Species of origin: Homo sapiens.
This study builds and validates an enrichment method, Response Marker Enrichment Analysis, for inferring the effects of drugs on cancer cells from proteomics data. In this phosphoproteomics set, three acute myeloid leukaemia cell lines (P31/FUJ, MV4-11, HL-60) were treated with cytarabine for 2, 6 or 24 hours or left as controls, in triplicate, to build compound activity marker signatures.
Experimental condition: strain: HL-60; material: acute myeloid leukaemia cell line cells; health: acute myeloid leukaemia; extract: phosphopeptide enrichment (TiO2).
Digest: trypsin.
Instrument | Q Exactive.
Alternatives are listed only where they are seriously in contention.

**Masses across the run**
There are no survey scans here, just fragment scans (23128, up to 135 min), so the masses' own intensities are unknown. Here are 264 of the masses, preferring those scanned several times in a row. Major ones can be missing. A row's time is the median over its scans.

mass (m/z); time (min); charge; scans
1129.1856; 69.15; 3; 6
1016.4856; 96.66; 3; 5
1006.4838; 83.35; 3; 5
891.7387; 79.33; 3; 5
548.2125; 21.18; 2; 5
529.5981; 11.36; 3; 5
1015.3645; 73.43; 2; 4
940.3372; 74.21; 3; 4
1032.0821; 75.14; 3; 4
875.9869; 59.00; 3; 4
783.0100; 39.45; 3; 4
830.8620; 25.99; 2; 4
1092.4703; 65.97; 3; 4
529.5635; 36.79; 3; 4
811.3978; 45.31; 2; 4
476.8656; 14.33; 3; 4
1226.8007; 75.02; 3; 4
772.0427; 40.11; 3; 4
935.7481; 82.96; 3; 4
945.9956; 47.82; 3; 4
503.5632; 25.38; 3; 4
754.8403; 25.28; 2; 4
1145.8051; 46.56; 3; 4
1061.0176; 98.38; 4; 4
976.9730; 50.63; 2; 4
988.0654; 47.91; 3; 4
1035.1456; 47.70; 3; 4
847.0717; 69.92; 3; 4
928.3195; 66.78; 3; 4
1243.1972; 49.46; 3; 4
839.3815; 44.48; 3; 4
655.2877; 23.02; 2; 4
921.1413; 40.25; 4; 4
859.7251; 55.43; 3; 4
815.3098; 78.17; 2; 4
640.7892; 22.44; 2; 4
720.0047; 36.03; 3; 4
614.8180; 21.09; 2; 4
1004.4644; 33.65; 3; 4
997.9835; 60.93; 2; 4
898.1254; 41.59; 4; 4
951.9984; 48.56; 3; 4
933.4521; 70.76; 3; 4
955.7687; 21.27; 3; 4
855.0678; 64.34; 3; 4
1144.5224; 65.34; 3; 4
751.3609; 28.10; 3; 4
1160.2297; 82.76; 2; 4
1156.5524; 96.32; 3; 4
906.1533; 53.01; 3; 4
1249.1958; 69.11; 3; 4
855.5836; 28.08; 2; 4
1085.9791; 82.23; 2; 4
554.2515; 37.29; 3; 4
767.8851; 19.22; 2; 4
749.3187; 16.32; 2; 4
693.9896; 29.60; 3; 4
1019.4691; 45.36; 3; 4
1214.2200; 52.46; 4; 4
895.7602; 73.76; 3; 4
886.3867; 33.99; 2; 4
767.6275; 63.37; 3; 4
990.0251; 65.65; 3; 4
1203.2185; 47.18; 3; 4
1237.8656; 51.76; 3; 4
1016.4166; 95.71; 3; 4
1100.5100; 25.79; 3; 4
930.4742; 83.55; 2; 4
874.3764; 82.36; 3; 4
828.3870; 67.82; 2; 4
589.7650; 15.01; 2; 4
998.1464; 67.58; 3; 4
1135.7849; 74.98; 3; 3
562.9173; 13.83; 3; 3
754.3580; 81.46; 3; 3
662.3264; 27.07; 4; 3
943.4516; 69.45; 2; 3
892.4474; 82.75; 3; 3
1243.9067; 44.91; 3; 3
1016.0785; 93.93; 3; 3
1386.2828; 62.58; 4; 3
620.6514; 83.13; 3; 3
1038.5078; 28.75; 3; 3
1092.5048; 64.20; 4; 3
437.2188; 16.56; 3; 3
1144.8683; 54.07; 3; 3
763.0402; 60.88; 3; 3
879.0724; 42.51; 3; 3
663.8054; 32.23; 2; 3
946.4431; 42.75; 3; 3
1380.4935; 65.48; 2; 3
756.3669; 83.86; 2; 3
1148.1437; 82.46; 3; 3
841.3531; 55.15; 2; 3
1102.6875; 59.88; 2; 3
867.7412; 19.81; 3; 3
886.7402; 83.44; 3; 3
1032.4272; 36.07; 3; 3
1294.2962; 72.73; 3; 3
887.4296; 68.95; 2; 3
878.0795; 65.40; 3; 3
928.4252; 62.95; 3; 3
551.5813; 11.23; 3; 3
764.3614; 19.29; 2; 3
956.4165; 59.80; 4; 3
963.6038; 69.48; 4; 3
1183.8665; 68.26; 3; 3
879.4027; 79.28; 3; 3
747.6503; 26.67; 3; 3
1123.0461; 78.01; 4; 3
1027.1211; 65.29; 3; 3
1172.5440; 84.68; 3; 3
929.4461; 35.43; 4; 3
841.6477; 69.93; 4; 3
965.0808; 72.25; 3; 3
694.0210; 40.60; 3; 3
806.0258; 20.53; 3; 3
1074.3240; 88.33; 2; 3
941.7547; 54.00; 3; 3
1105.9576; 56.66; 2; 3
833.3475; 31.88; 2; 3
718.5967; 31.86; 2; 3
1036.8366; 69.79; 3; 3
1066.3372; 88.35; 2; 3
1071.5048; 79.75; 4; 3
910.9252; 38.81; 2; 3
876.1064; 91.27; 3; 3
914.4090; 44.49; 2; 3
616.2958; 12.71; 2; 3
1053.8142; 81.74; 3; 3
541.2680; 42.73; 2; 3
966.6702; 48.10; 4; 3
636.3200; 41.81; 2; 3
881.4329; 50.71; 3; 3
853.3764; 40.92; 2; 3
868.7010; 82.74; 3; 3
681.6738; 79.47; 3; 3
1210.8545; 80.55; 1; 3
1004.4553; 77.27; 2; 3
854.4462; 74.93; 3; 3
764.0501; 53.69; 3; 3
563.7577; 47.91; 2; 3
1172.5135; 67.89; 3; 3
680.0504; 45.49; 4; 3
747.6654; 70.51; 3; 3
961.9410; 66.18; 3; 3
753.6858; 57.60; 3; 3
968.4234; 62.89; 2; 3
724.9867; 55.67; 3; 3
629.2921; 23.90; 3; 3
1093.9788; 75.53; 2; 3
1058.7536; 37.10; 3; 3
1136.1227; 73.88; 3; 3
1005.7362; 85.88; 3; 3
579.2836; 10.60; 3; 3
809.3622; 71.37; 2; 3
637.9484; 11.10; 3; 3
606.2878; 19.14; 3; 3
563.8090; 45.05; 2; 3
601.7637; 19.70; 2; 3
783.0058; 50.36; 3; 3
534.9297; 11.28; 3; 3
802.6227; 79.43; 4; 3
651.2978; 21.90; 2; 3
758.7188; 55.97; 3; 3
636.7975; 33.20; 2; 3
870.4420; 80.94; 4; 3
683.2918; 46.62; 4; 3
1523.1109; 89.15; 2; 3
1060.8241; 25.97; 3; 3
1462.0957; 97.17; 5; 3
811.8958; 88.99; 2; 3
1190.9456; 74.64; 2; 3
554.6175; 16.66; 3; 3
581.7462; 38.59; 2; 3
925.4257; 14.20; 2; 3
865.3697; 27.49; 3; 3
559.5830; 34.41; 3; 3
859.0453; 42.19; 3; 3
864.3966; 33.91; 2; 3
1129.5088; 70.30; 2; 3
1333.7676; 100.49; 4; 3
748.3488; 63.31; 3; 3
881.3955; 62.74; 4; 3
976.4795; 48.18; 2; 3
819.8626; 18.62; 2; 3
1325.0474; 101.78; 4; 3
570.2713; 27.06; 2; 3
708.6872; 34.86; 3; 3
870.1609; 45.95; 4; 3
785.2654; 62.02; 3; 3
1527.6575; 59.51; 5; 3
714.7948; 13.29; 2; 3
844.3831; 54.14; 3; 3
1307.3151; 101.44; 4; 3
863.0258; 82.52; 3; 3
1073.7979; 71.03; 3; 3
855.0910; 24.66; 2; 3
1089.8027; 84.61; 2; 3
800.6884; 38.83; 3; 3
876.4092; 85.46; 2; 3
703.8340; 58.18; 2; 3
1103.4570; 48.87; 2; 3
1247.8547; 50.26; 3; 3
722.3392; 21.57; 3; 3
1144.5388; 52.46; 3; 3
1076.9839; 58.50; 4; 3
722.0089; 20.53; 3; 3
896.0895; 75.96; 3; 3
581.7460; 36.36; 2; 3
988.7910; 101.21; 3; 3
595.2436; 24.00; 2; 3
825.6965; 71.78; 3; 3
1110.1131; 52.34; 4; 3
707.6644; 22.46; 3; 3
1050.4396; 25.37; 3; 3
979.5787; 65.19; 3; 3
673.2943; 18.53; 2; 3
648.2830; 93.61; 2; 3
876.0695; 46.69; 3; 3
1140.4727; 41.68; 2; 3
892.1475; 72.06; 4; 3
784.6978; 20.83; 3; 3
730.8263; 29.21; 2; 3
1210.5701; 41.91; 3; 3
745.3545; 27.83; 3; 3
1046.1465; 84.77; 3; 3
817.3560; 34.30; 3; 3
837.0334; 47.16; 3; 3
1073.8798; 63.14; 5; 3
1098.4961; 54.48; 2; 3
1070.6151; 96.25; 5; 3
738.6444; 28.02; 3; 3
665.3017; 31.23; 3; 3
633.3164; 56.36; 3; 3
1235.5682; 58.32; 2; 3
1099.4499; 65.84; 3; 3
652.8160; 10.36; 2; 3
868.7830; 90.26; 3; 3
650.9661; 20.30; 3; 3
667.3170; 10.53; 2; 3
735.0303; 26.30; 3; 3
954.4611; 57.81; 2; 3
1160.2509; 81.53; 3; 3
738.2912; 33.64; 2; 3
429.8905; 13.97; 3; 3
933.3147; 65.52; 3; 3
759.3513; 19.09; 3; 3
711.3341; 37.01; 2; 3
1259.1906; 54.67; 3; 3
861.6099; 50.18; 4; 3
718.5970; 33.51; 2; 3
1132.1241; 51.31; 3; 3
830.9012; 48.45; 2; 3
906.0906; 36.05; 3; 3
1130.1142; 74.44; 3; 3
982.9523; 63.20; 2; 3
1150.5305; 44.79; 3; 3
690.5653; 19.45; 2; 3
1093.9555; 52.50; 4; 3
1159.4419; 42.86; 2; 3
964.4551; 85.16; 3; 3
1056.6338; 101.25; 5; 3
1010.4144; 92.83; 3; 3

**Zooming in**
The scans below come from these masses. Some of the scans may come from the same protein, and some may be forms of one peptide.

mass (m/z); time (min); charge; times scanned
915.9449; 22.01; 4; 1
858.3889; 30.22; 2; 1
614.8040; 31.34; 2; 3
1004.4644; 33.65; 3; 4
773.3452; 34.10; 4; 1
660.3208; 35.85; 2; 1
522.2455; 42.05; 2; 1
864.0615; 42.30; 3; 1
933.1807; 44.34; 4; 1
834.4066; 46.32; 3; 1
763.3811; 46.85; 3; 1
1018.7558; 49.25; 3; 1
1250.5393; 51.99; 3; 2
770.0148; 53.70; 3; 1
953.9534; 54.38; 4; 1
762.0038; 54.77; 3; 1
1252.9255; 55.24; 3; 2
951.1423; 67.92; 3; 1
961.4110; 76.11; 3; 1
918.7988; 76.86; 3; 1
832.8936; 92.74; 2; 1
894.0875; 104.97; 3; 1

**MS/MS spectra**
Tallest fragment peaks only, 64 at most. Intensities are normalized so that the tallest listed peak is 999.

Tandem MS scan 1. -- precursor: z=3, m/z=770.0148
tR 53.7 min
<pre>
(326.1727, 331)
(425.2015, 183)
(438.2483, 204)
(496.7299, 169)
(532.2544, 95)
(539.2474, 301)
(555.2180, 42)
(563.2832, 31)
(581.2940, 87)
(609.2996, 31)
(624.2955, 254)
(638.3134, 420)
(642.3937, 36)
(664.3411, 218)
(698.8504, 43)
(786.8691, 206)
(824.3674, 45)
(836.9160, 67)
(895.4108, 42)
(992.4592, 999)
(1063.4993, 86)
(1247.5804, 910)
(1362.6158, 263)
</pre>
Proposed peptide: [Acetyl]-S[Phospho]AELNVPIDPSAPAC[Carbamidomethyl]PEPGHK (99%)
Fragment assignments:
- y4, 438.2483
- y6, 664.3411
- y7, 824.3674
- y8, 895.4108
- y9, 992.4592
- y9^2, 496.7299
- y10, 1063.4993
- y10^2, 532.2544
- y12, 1247.5804
- y12^2, 624.2955
- y13, 1362.6158
- y15^2, 786.8691
- b4-H3PO4, 425.2015
- b5-H3PO4, 539.2474
- b6-H3PO4, 638.3134
- int PID, 326.1727
- int PIDPSA, 581.2940

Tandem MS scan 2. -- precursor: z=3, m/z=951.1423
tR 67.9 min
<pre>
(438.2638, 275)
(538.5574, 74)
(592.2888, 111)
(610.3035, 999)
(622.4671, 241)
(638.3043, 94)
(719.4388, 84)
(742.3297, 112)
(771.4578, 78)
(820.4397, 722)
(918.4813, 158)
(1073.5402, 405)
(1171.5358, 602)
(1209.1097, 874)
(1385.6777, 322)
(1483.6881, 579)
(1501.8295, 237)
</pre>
Proposed peptide: SLSFPILNPALSQPSQPSS[Phospho]PLPGSHGR (55%); SLSFPILNPALSQPSQPS[Phospho]SPLPGSHGR (5%)
Localization is not certain.
Fragment assignments under the best match:
- y6, 610.3035
- y8, 820.4397
- y11, 1171.5358
- y14, 1483.6881
- y14^2, 742.3297
- y23^2, 1209.1097
- y6-H2O, 592.2888
- y11-H3PO4, 1073.5402
- y14-H3PO4, 1385.6777
- precursor-H3PO4^3, 918.4813

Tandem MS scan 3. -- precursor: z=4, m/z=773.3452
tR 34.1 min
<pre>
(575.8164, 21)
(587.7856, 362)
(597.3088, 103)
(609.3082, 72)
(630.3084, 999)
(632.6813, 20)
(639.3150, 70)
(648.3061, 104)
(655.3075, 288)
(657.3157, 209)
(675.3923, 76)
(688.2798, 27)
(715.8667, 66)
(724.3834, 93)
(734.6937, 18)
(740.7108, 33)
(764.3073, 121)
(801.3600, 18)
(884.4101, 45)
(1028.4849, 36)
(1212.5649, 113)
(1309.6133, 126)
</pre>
Proposed peptide: STLESEKPGSPEAAETS[Phospho]PPSNIIDHC[Carbamidomethyl]EK (30%); STLESEKPGS[Phospho]PEAAETSPPSNIIDHC[Carbamidomethyl]EK (15%)
Localization is not certain.
Fragment assignments under the best match:
- y5, 688.2798
- y6, 801.3600
- y8, 1028.4849
- y10, 1212.5649
- y11, 1309.6133
- y11^2, 655.3075
- b13^2, 657.3157
- b13-H2O^2, 648.3061

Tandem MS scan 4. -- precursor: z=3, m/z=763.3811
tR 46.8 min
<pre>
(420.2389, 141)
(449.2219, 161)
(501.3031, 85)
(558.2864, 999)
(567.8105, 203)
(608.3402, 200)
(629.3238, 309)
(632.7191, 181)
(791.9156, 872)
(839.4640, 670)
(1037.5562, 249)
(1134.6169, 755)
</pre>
Proposed peptide: GPAAPLTPGPQS[Phospho]PPTPLAPGQEK (90%)
Fragment assignments:
- y5, 558.2864
- y6, 629.3238
- y8, 839.4640
- y8^2, 420.2389
- y10, 1037.5562
- y11, 1134.6169
- y11^2, 567.8105
- b7, 608.3402
- y16-H3PO4^2, 791.9156

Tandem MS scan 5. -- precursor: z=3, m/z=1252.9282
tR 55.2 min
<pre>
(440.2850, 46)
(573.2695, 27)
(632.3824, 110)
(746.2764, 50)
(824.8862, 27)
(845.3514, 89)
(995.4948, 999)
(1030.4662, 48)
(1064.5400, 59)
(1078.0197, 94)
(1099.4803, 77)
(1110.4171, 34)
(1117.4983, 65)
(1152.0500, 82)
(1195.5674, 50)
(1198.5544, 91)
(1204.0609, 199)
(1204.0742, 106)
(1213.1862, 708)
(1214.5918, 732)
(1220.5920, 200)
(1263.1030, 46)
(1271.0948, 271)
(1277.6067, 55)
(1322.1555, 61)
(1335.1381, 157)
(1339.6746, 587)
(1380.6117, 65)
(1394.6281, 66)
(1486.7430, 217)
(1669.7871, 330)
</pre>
Proposed peptide: SDLEADDVKGSVPLSSS[Phospho]PPATHFPDETEITNPVPK (70%); SDLEADDVKGSVPLS[Phospho]SSPPATHFPDETEITNPVPK (10%); SDLEADDVKGSVPLSS[Phospho]SPPATHFPDETEITNPVPK (10%)
Localization is not certain.
Fragment assignments under the best match:
- y4, 440.2850
- y12, 1339.6746
- y13, 1486.7430
- y18^2, 995.4948
- y23^2, 1271.0948
- b7, 746.2764
- b8, 845.3514
- b10, 1030.4662
- b11, 1117.4983
- b11-H2O, 1099.4803
- b12-H2O, 1198.5544
- b17-H3PO4, 1669.7871

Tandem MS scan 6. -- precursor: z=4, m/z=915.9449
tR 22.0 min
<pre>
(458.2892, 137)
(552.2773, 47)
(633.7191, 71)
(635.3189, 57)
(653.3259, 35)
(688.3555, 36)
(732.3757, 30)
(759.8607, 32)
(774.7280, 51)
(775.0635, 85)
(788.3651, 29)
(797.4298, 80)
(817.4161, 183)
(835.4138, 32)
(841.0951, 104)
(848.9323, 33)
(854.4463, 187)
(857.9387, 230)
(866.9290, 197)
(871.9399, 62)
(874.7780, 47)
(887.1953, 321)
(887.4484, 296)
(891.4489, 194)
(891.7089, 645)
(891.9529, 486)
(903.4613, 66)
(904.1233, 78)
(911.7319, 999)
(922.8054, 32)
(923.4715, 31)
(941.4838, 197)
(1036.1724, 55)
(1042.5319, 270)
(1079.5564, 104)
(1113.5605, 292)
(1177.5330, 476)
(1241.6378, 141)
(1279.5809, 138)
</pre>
Proposed peptide: S[Phospho]RGPPRPRPAPAVGEAEDKENQQATSGPNQPSVR (60%)
Fragment assignments:
- y7, 797.4298
- y8, 854.4463
- y9, 941.4838
- y10, 1042.5319
- y11, 1113.5605
- y12, 1241.6378
- b17^2, 903.4613
- y9-H2O, 923.4715
- precursor-H3PO4^4, 891.4489

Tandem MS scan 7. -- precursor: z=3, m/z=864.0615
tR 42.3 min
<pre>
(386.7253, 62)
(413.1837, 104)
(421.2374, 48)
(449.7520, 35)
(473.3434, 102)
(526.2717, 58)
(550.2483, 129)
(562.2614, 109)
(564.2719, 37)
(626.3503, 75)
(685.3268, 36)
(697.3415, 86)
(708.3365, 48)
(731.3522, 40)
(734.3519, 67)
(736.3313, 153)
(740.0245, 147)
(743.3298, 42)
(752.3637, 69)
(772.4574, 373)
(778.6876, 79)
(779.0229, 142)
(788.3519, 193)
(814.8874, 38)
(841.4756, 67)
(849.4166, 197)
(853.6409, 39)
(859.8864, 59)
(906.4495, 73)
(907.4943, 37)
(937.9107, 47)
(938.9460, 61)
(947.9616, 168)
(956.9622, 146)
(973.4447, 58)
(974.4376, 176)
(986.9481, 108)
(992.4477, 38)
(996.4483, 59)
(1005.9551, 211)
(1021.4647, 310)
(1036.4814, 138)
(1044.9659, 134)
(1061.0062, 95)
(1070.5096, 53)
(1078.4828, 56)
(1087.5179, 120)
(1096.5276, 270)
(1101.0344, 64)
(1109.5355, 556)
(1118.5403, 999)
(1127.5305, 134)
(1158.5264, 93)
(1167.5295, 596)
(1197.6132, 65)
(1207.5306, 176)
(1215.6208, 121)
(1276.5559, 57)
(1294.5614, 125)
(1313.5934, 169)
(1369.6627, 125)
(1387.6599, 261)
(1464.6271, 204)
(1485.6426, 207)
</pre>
Proposed peptide: QQPPEPEWIGDGESTS[Phospho]PSDKVVK (85%)
Fragment assignments:
- y4, 473.3434
- y7, 772.4574
- y7^2, 386.7253
- y10, 1127.5305
- y10^2, 564.2719
- y12, 1313.5934
- y14, 1485.6426
- y14^2, 743.3298
- y18^2, 1005.9551
- y21^2, 1167.5295
- y21^3, 778.6876
- b8, 992.4477
- y8-H3PO4, 841.4756
- y8-H3PO4^2, 421.2374
- y10-H2O, 1109.5355
- y12-H3PO4, 1215.6208
- y14-H3PO4, 1387.6599
- y18-H3PO4^2, 956.9622
- y21-H3PO4^2, 1118.5403
- y21-H2O^2, 1158.5264
- b5-H2O, 562.2614
- b7-H2O, 788.3519
- b8-H2O, 974.4376
- b9-H2O, 1087.5179
- int PEW, 413.1837
- int PPEPE, 550.2483
- int PSDKVV, 626.3503
- int PPEPEW, 736.3313
- int PEPEWI, 752.3637
- y21^3 13C, 779.0229

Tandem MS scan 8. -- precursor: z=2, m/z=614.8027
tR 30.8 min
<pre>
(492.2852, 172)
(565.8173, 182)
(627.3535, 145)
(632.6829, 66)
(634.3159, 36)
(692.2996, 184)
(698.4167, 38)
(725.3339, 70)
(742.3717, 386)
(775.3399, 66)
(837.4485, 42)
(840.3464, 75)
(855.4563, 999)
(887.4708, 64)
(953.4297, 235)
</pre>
Proposed peptide: FKIDSNIS[Phospho]PK (75%); FKIDS[Phospho]NISPK (25%)
Localization is not certain.
Fragment assignments under the best match:
- y6, 725.3339
- y7, 840.3464
- y8, 953.4297
- y6-H3PO4, 627.3535
- y7-H3PO4, 742.3717
- y8-H3PO4, 855.4563
- y9-H3PO4^2, 492.2852
- b8-H3PO4, 887.4708
- precursor-H3PO4^2, 565.8173

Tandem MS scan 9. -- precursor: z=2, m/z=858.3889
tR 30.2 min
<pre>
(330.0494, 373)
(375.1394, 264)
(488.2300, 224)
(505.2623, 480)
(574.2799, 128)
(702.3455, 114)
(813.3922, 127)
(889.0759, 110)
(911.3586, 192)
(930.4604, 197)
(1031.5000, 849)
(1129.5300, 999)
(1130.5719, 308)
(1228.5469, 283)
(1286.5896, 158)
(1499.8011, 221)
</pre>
Proposed peptide: TDTGIVTVEQS[Phospho]PSSSK (90%)
Fragment assignments:
- y5, 505.2623
- y11, 1228.5469
- b5, 488.2300
- y6-H3PO4, 574.2799
- y7-H3PO4, 702.3455
- y8-H2O, 911.3586
- y9-H3PO4, 930.4604
- y10-H3PO4, 1031.5000
- y11-H3PO4, 1130.5719

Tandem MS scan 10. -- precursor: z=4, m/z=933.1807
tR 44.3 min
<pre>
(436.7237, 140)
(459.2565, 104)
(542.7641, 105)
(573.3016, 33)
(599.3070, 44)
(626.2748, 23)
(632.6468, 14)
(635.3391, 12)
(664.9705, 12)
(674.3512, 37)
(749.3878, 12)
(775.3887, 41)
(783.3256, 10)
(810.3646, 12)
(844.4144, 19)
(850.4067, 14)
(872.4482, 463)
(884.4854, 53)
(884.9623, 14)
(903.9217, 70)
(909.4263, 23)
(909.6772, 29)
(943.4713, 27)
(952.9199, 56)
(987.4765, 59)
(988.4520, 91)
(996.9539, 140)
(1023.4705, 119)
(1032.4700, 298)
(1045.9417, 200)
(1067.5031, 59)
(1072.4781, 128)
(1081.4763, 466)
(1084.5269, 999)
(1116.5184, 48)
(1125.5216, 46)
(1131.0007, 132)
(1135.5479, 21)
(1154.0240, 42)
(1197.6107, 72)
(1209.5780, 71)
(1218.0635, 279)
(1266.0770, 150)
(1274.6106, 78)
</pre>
Proposed peptide: KYTLENKEEGS[Phospho]LSDTEADAVSGQLPDPTTNPSAGK (45%); KYTLENKEEGSLS[Phospho]DTEADAVSGQLPDPTTNPSAGK (45%); KYTLENKEEGSLSDT[Phospho]EADAVSGQLPDPTTNPSAGK (10%)
Localization is not certain.
Fragment assignments under the best match:
- y5, 459.2565
- y6, 573.3016
- y7, 674.3512
- y8, 775.3887
- y9, 872.4482
- y9^2, 436.7237
- y10, 987.4765
- y11, 1084.5269
- y11^2, 542.7641
- y12, 1197.6107
- y12^2, 599.3070
- y30^3, 1032.4700
- b5, 635.3391
- b6, 749.3878
- b9, 1135.5479
- b16^2, 952.9199
- b18^2, 1045.9417
- b19^2, 1081.4763
- b20^2, 1131.0007
- y11-NH3, 1067.5031
- b16-H3PO4^2, 903.9217
- b18-H3PO4^2, 996.9539
- b19-H2O^2, 1072.4781
- b21-H3PO4^2, 1125.5216
- b22-H3PO4^2, 1154.0240
- b23-H3PO4^2, 1218.0635
- b24-H3PO4^2, 1274.6106
- int PDPTTN, 626.2748

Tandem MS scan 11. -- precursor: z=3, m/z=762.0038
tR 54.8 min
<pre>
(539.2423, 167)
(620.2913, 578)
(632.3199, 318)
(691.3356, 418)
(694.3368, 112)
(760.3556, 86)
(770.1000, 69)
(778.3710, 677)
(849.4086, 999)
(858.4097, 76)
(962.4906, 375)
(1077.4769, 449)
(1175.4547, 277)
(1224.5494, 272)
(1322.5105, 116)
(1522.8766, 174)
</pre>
Proposed peptide: DRFFQGS[Phospho]QEFLASASASAER (90%)
Fragment assignments:
- y6, 620.2913
- y7, 691.3356
- y8, 778.3710
- y9, 849.4086
- y10, 962.4906
- b5, 694.3368
- b9, 1175.4547
- b10, 1322.5105
- y8-H2O, 760.3556
- b9-H3PO4, 1077.4769
- b9-H3PO4^2, 539.2423
- b10-H3PO4, 1224.5494

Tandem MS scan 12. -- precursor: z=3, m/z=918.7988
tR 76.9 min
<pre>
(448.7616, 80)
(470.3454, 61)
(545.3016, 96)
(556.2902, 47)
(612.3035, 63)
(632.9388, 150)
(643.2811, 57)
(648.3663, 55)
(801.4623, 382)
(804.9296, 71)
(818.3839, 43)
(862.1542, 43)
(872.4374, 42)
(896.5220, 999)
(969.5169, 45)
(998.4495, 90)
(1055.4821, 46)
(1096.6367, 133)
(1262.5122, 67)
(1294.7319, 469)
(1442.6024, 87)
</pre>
Proposed peptide: TQLWASEPGT[Phospho]PPLPTSLPSQNPILK isolated at M+2 (25%); TQLWAS[Phospho]EPGTPPLPTSLPSQNPILK isolated at M+2 (20%); T[Phospho]QLWASEPGTPPLPTSLPSQNPILK isolated at M+2 (10%)
Localization is not certain.
Fragment assignments under the best match:
- y8, 896.5220
- y8^2, 448.7616
- y10, 1096.6367
- y12, 1294.7319
- y15^2, 801.4623
- int PGT[Phospho]PPL, 643.2811

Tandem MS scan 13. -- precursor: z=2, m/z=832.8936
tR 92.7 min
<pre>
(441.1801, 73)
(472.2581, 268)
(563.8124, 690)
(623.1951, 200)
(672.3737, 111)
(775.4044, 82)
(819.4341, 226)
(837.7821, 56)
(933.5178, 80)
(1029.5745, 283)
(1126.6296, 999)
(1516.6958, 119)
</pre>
Proposed peptide: [Acetyl]-MS[Phospho]PTPPLFSLPEAR (65%); [Acetyl]-MSPT[Phospho]PPLFSLPEAR (25%)
Localization is not certain.
Fragment assignments under the best match:
- y4, 472.2581
- y6, 672.3737
- y7, 819.4341
- y9, 1029.5745
- y10, 1126.6296
- y10^2, 563.8124
- b4-H3PO4, 441.1801

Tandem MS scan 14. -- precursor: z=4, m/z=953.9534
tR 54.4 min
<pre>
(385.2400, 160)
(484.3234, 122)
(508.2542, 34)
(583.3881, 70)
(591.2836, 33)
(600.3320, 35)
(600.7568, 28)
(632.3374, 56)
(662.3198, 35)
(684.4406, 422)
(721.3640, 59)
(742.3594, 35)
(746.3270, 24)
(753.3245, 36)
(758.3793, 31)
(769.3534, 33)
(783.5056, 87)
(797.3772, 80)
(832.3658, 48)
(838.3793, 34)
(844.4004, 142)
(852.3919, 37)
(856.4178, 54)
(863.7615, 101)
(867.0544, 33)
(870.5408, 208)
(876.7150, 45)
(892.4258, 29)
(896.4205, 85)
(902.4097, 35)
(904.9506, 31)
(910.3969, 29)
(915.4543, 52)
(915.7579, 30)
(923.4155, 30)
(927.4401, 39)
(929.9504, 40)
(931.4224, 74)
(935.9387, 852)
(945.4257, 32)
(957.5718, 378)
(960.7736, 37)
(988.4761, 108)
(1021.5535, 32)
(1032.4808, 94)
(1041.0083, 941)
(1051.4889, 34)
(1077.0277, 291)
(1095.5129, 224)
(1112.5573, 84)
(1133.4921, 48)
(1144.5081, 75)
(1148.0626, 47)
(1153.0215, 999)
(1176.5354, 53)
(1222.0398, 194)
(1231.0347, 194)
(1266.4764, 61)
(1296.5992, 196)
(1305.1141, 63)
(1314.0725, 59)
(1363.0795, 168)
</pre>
Proposed peptide: NTAAEEHVAQGDATLEHSTNLDSS[Phospho]PSLSSVTVVPLR (70%); NTAAEEHVAQGDATLEHSTNLDSSPS[Phospho]LSSVTVVPLR (10%); NTAAEEHVAQGDATLEHSTNLDS[Phospho]SPSLSSVTVVPLR (10%)
Localization is not certain.
Fragment assignments under the best match:
- y4, 484.3234
- y5, 583.3881
- y6, 684.4406
- y7, 783.5056
- y8, 870.5408
- y9, 957.5718
- b7, 753.3245
- b8, 852.3919
- b9, 923.4155
- b10, 1051.4889
- b18^2, 931.4224
- b21^2, 1095.5129
- b22^2, 1153.0215
- b15-NH3^2, 746.3270
- b22-NH3^2, 1144.5081
- b24-H3PO4^2, 1231.0347
- b26-H2O^2, 1363.0795

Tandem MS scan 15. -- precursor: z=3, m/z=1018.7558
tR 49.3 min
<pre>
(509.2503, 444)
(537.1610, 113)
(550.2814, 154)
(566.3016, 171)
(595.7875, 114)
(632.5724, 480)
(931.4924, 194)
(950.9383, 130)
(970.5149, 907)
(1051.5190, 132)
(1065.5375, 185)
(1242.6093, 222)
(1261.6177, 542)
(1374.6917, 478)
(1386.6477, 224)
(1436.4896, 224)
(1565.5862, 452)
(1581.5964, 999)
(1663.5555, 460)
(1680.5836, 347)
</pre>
Proposed peptide: MLPHAPGVQMQAIPEDAVHEDS[Phospho]GDEDGE (60%)
Fragment assignments:
- y15, 1680.5836
- b5, 550.2814
- b9, 931.4924
- b11^2, 595.7875
- b12, 1261.6177
- b13, 1374.6917

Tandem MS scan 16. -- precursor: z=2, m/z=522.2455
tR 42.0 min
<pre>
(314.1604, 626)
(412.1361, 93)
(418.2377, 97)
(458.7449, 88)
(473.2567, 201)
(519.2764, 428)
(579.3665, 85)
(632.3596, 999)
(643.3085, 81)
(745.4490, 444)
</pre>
Proposed peptide: S[Phospho]MILTDVGK (99%)
Fragment assignments:
- y4, 418.2377
- y5, 519.2764
- y6, 632.3596
- y7, 745.4490
- b3, 412.1361
- b6-H3PO4, 643.3085
- precursor-H3PO4^2, 473.2567

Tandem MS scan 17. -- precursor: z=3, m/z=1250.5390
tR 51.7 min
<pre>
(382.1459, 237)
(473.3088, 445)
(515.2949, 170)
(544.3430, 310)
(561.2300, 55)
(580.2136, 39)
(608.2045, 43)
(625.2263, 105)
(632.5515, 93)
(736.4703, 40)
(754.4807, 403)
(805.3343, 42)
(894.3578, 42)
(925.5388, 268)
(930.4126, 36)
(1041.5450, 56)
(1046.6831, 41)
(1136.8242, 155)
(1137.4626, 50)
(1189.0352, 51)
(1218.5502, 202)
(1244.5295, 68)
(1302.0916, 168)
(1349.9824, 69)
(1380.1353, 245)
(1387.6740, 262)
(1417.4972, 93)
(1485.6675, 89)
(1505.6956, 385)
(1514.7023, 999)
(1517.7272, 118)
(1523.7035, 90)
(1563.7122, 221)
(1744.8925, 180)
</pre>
Proposed peptide: YM[Oxidation]AENPTAGVVQEEEEDNLEYDS[Phospho]DGNPIAPTKK (75%); YM[Oxidation]AENPTAGVVQEEEEDNLEY[Phospho]DSDGNPIAPTKK (15%)
Localization is not certain.
Fragment assignments under the best match:
- y4, 473.3088
- y5, 544.3430
- y7, 754.4807
- y9, 925.5388
- y13, 1485.6675
- b3, 382.1459
- b5, 625.2263
- b8, 894.3578
- y7-H2O, 736.4703
- y13-H3PO4, 1387.6740
- b5-CH4SO, 561.2300
- b5-NH3, 608.2045
- b7-H2O, 805.3343
- precursor-H2O^3, 1244.5295

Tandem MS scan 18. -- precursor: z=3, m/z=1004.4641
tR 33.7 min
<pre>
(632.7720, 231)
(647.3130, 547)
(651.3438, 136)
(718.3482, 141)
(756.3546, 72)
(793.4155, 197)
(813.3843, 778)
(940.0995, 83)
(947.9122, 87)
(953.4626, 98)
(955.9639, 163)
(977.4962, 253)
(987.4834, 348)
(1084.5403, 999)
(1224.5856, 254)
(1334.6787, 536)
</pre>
Proposed peptide: AAKPGPAEAPSPTASPSGDAS[Phospho]PPATAPYDPR (50%); AAKPGPAEAPSPTAS[Phospho]PSGDASPPATAPYDPR (5%)
Localization is not certain.
Fragment assignments under the best match:
- y5, 647.3130
- y6, 718.3482
- y9, 987.4834
- y10, 1084.5403
- b9, 793.4155
- b11, 977.4962
- y12-H3PO4, 1224.5856

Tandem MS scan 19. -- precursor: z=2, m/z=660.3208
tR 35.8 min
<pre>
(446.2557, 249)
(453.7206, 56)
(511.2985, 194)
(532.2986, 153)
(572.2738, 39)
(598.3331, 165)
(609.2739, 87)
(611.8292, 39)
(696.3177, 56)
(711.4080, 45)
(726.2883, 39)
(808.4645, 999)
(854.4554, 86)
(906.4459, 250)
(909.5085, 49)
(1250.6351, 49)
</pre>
Proposed peptide: ASPGTPLSPGS[Phospho]LR (98%)
Fragment assignments:
- y5, 609.2739
- y6, 696.3177
- y8, 906.4459
- y8^2, 453.7206
- y5-H3PO4, 511.2985
- y6-H3PO4, 598.3331
- y7-H3PO4, 711.4080
- y8-H3PO4, 808.4645
- y9-H3PO4, 909.5085
- y11-H3PO4^2, 532.2986
- y11-H2O^2, 572.2738

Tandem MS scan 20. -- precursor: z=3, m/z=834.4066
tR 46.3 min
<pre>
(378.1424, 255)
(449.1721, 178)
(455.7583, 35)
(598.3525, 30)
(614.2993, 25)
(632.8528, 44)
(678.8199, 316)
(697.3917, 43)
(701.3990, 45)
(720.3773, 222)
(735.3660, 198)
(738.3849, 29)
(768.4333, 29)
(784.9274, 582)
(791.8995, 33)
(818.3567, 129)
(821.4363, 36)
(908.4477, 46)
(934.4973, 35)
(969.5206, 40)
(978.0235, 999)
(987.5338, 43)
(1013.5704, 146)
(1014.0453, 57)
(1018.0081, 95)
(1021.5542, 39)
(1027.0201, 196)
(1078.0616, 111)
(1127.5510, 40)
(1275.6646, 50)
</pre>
Proposed peptide: [Gln->pyro-Glu]-QHEAPSNRPLNELLTPQGPS[Phospho]PR (90%)
Fragment assignments:
- y7, 818.3567
- y18^2, 1027.0201
- b3, 378.1424
- b11^2, 614.2993
- b12^2, 678.8199
- b13^2, 735.3660
- b14^2, 791.8995
- y7-H3PO4, 720.3773
- y8-H3PO4, 821.4363
- y10-H2O, 1127.5510
- y18-H3PO4^2, 978.0235
- y18-H2O^2, 1018.0081
- y20-H3PO4^2, 1078.0616

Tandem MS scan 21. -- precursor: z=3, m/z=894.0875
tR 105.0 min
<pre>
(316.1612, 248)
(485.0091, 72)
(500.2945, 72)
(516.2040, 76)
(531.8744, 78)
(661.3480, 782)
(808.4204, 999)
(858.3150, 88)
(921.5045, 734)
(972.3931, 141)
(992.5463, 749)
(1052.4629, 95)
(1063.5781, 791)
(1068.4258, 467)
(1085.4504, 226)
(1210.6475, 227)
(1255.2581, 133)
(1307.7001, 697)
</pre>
Proposed peptide: [Acetyl]-TDQENNNNISSNPFAALFGSLADAK (90%)
Fragment assignments:
- y7, 661.3480
- y8, 808.4204
- y9, 921.5045
- y10, 992.5463
- y11, 1063.5781
- y12, 1210.6475
- y13, 1307.7001
- b7, 858.3150
- b9, 1085.4504
- b9-NH3, 1068.4258

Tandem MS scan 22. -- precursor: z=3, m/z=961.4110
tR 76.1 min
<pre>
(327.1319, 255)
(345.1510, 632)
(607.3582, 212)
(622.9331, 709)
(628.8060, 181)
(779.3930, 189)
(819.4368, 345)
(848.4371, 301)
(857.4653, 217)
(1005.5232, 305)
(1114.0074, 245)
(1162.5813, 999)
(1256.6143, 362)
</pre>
Proposed peptide: S[Phospho]C[Carbamidomethyl]NITEC[Carbamidomethyl]QDPDLLHNWPDAFTLR (45%); SC[Carbamidomethyl]NIT[Phospho]EC[Carbamidomethyl]QDPDLLHNWPDAFTLR (15%)
Localization is not certain.
Fragment assignments under the best match:
- y5, 607.3582
- y7, 819.4368
- y8, 1005.5232
- y10, 1256.6143
- y10^2, 628.8060
- y18^2, 1114.0074

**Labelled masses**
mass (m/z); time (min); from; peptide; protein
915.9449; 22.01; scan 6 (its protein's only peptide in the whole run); S[Phospho]RGPPRPRPAPAVGEAEDKENQQATSGPNQPSVR (uncertain); YBX3, if the peptide is right (rests on one peptide)
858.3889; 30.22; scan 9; TDTGIVTVEQS[Phospho]PSSSK; BOD1L1
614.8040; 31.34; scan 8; FKIDSNIS[Phospho]PK (site uncertain); ESF1
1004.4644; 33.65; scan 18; AAKPGPAEAPSPTASPSGDAS[Phospho]PPATAPYDPR (uncertain); ZC3H4, if the peptide is right
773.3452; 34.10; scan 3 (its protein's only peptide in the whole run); STLESEKPGSPEAAETS[Phospho]PPSNIIDHC[Carbamidomethyl]EK (only a guess); RSF1, if the peptide is right (rests on one peptide)
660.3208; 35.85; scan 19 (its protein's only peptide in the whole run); ASPGTPLSPGS[Phospho]LR; SLCO4A1 (rests on one peptide)
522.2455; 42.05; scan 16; S[Phospho]MILTDVGK; ARHGAP15
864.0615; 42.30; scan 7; QQPPEPEWIGDGESTS[Phospho]PSDKVVK; ABCF1
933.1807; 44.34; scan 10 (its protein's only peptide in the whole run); KYTLENKEEGS[Phospho]LSDTEADAVSGQLPDPTTNPSAGK (site uncertain); LRRC47 (rests on one peptide)
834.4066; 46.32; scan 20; [Gln->pyro-Glu]-QHEAPSNRPLNELLTPQGPS[Phospho]PR; ARAF
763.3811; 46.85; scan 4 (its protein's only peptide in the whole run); GPAAPLTPGPQS[Phospho]PPTPLAPGQEK; DEAF1 (rests on one peptide)
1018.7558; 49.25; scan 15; MLPHAPGVQMQAIPEDAVHEDS[Phospho]GDEDGE (uncertain); HDAC2, if the peptide is right
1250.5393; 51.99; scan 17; YM[Oxidation]AENPTAGVVQEEEEDNLEYDS[Phospho]DGNPIAPTKK (site uncertain); DDX42
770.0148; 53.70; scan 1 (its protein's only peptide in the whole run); [Acetyl]-S[Phospho]AELNVPIDPSAPAC[Carbamidomethyl]PEPGHK; ORAI2 (rests on one peptide)
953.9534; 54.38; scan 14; NTAAEEHVAQGDATLEHSTNLDSS[Phospho]PSLSSVTVVPLR (site uncertain); BOD1L1
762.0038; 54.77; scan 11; DRFFQGS[Phospho]QEFLASASASAER; ZC3HAV1
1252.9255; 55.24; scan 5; SDLEADDVKGSVPLSSS[Phospho]PPATHFPDETEITNPVPK (site uncertain); TOP2A
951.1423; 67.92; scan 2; SLSFPILNPALSQPSQPSS[Phospho]PLPGSHGR (uncertain); RNF214, if the peptide is right
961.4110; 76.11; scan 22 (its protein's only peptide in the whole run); S[Phospho]C[Carbamidomethyl]NITEC[Carbamidomethyl]QDPDLLHNWPDAFTLR (only a guess); MACC1, if the peptide is right (rests on one peptide)
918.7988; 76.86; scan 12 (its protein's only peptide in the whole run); TQLWASEPGT[Phospho]PPLPTSLPSQNPILK isolated at M+2 (only a guess); SRRT, if the peptide is right (rests on one peptide)
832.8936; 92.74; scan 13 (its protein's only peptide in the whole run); [Acetyl]-MS[Phospho]PTPPLFSLPEAR (site uncertain); THOC1 (rests on one peptide)
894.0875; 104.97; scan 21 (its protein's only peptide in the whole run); [Acetyl]-TDQENNNNISSNPFAALFGSLADAK; UBE4A (rests on one peptide)

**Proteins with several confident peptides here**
- Scans 9 and 14: 2 peptides of Biorientation of chromosomes in cell division protein 1-like 1 (BOD1L1, Q8NFC6). These scans cover residues 1258-1293 and 2895-2910 of its 3051 residues.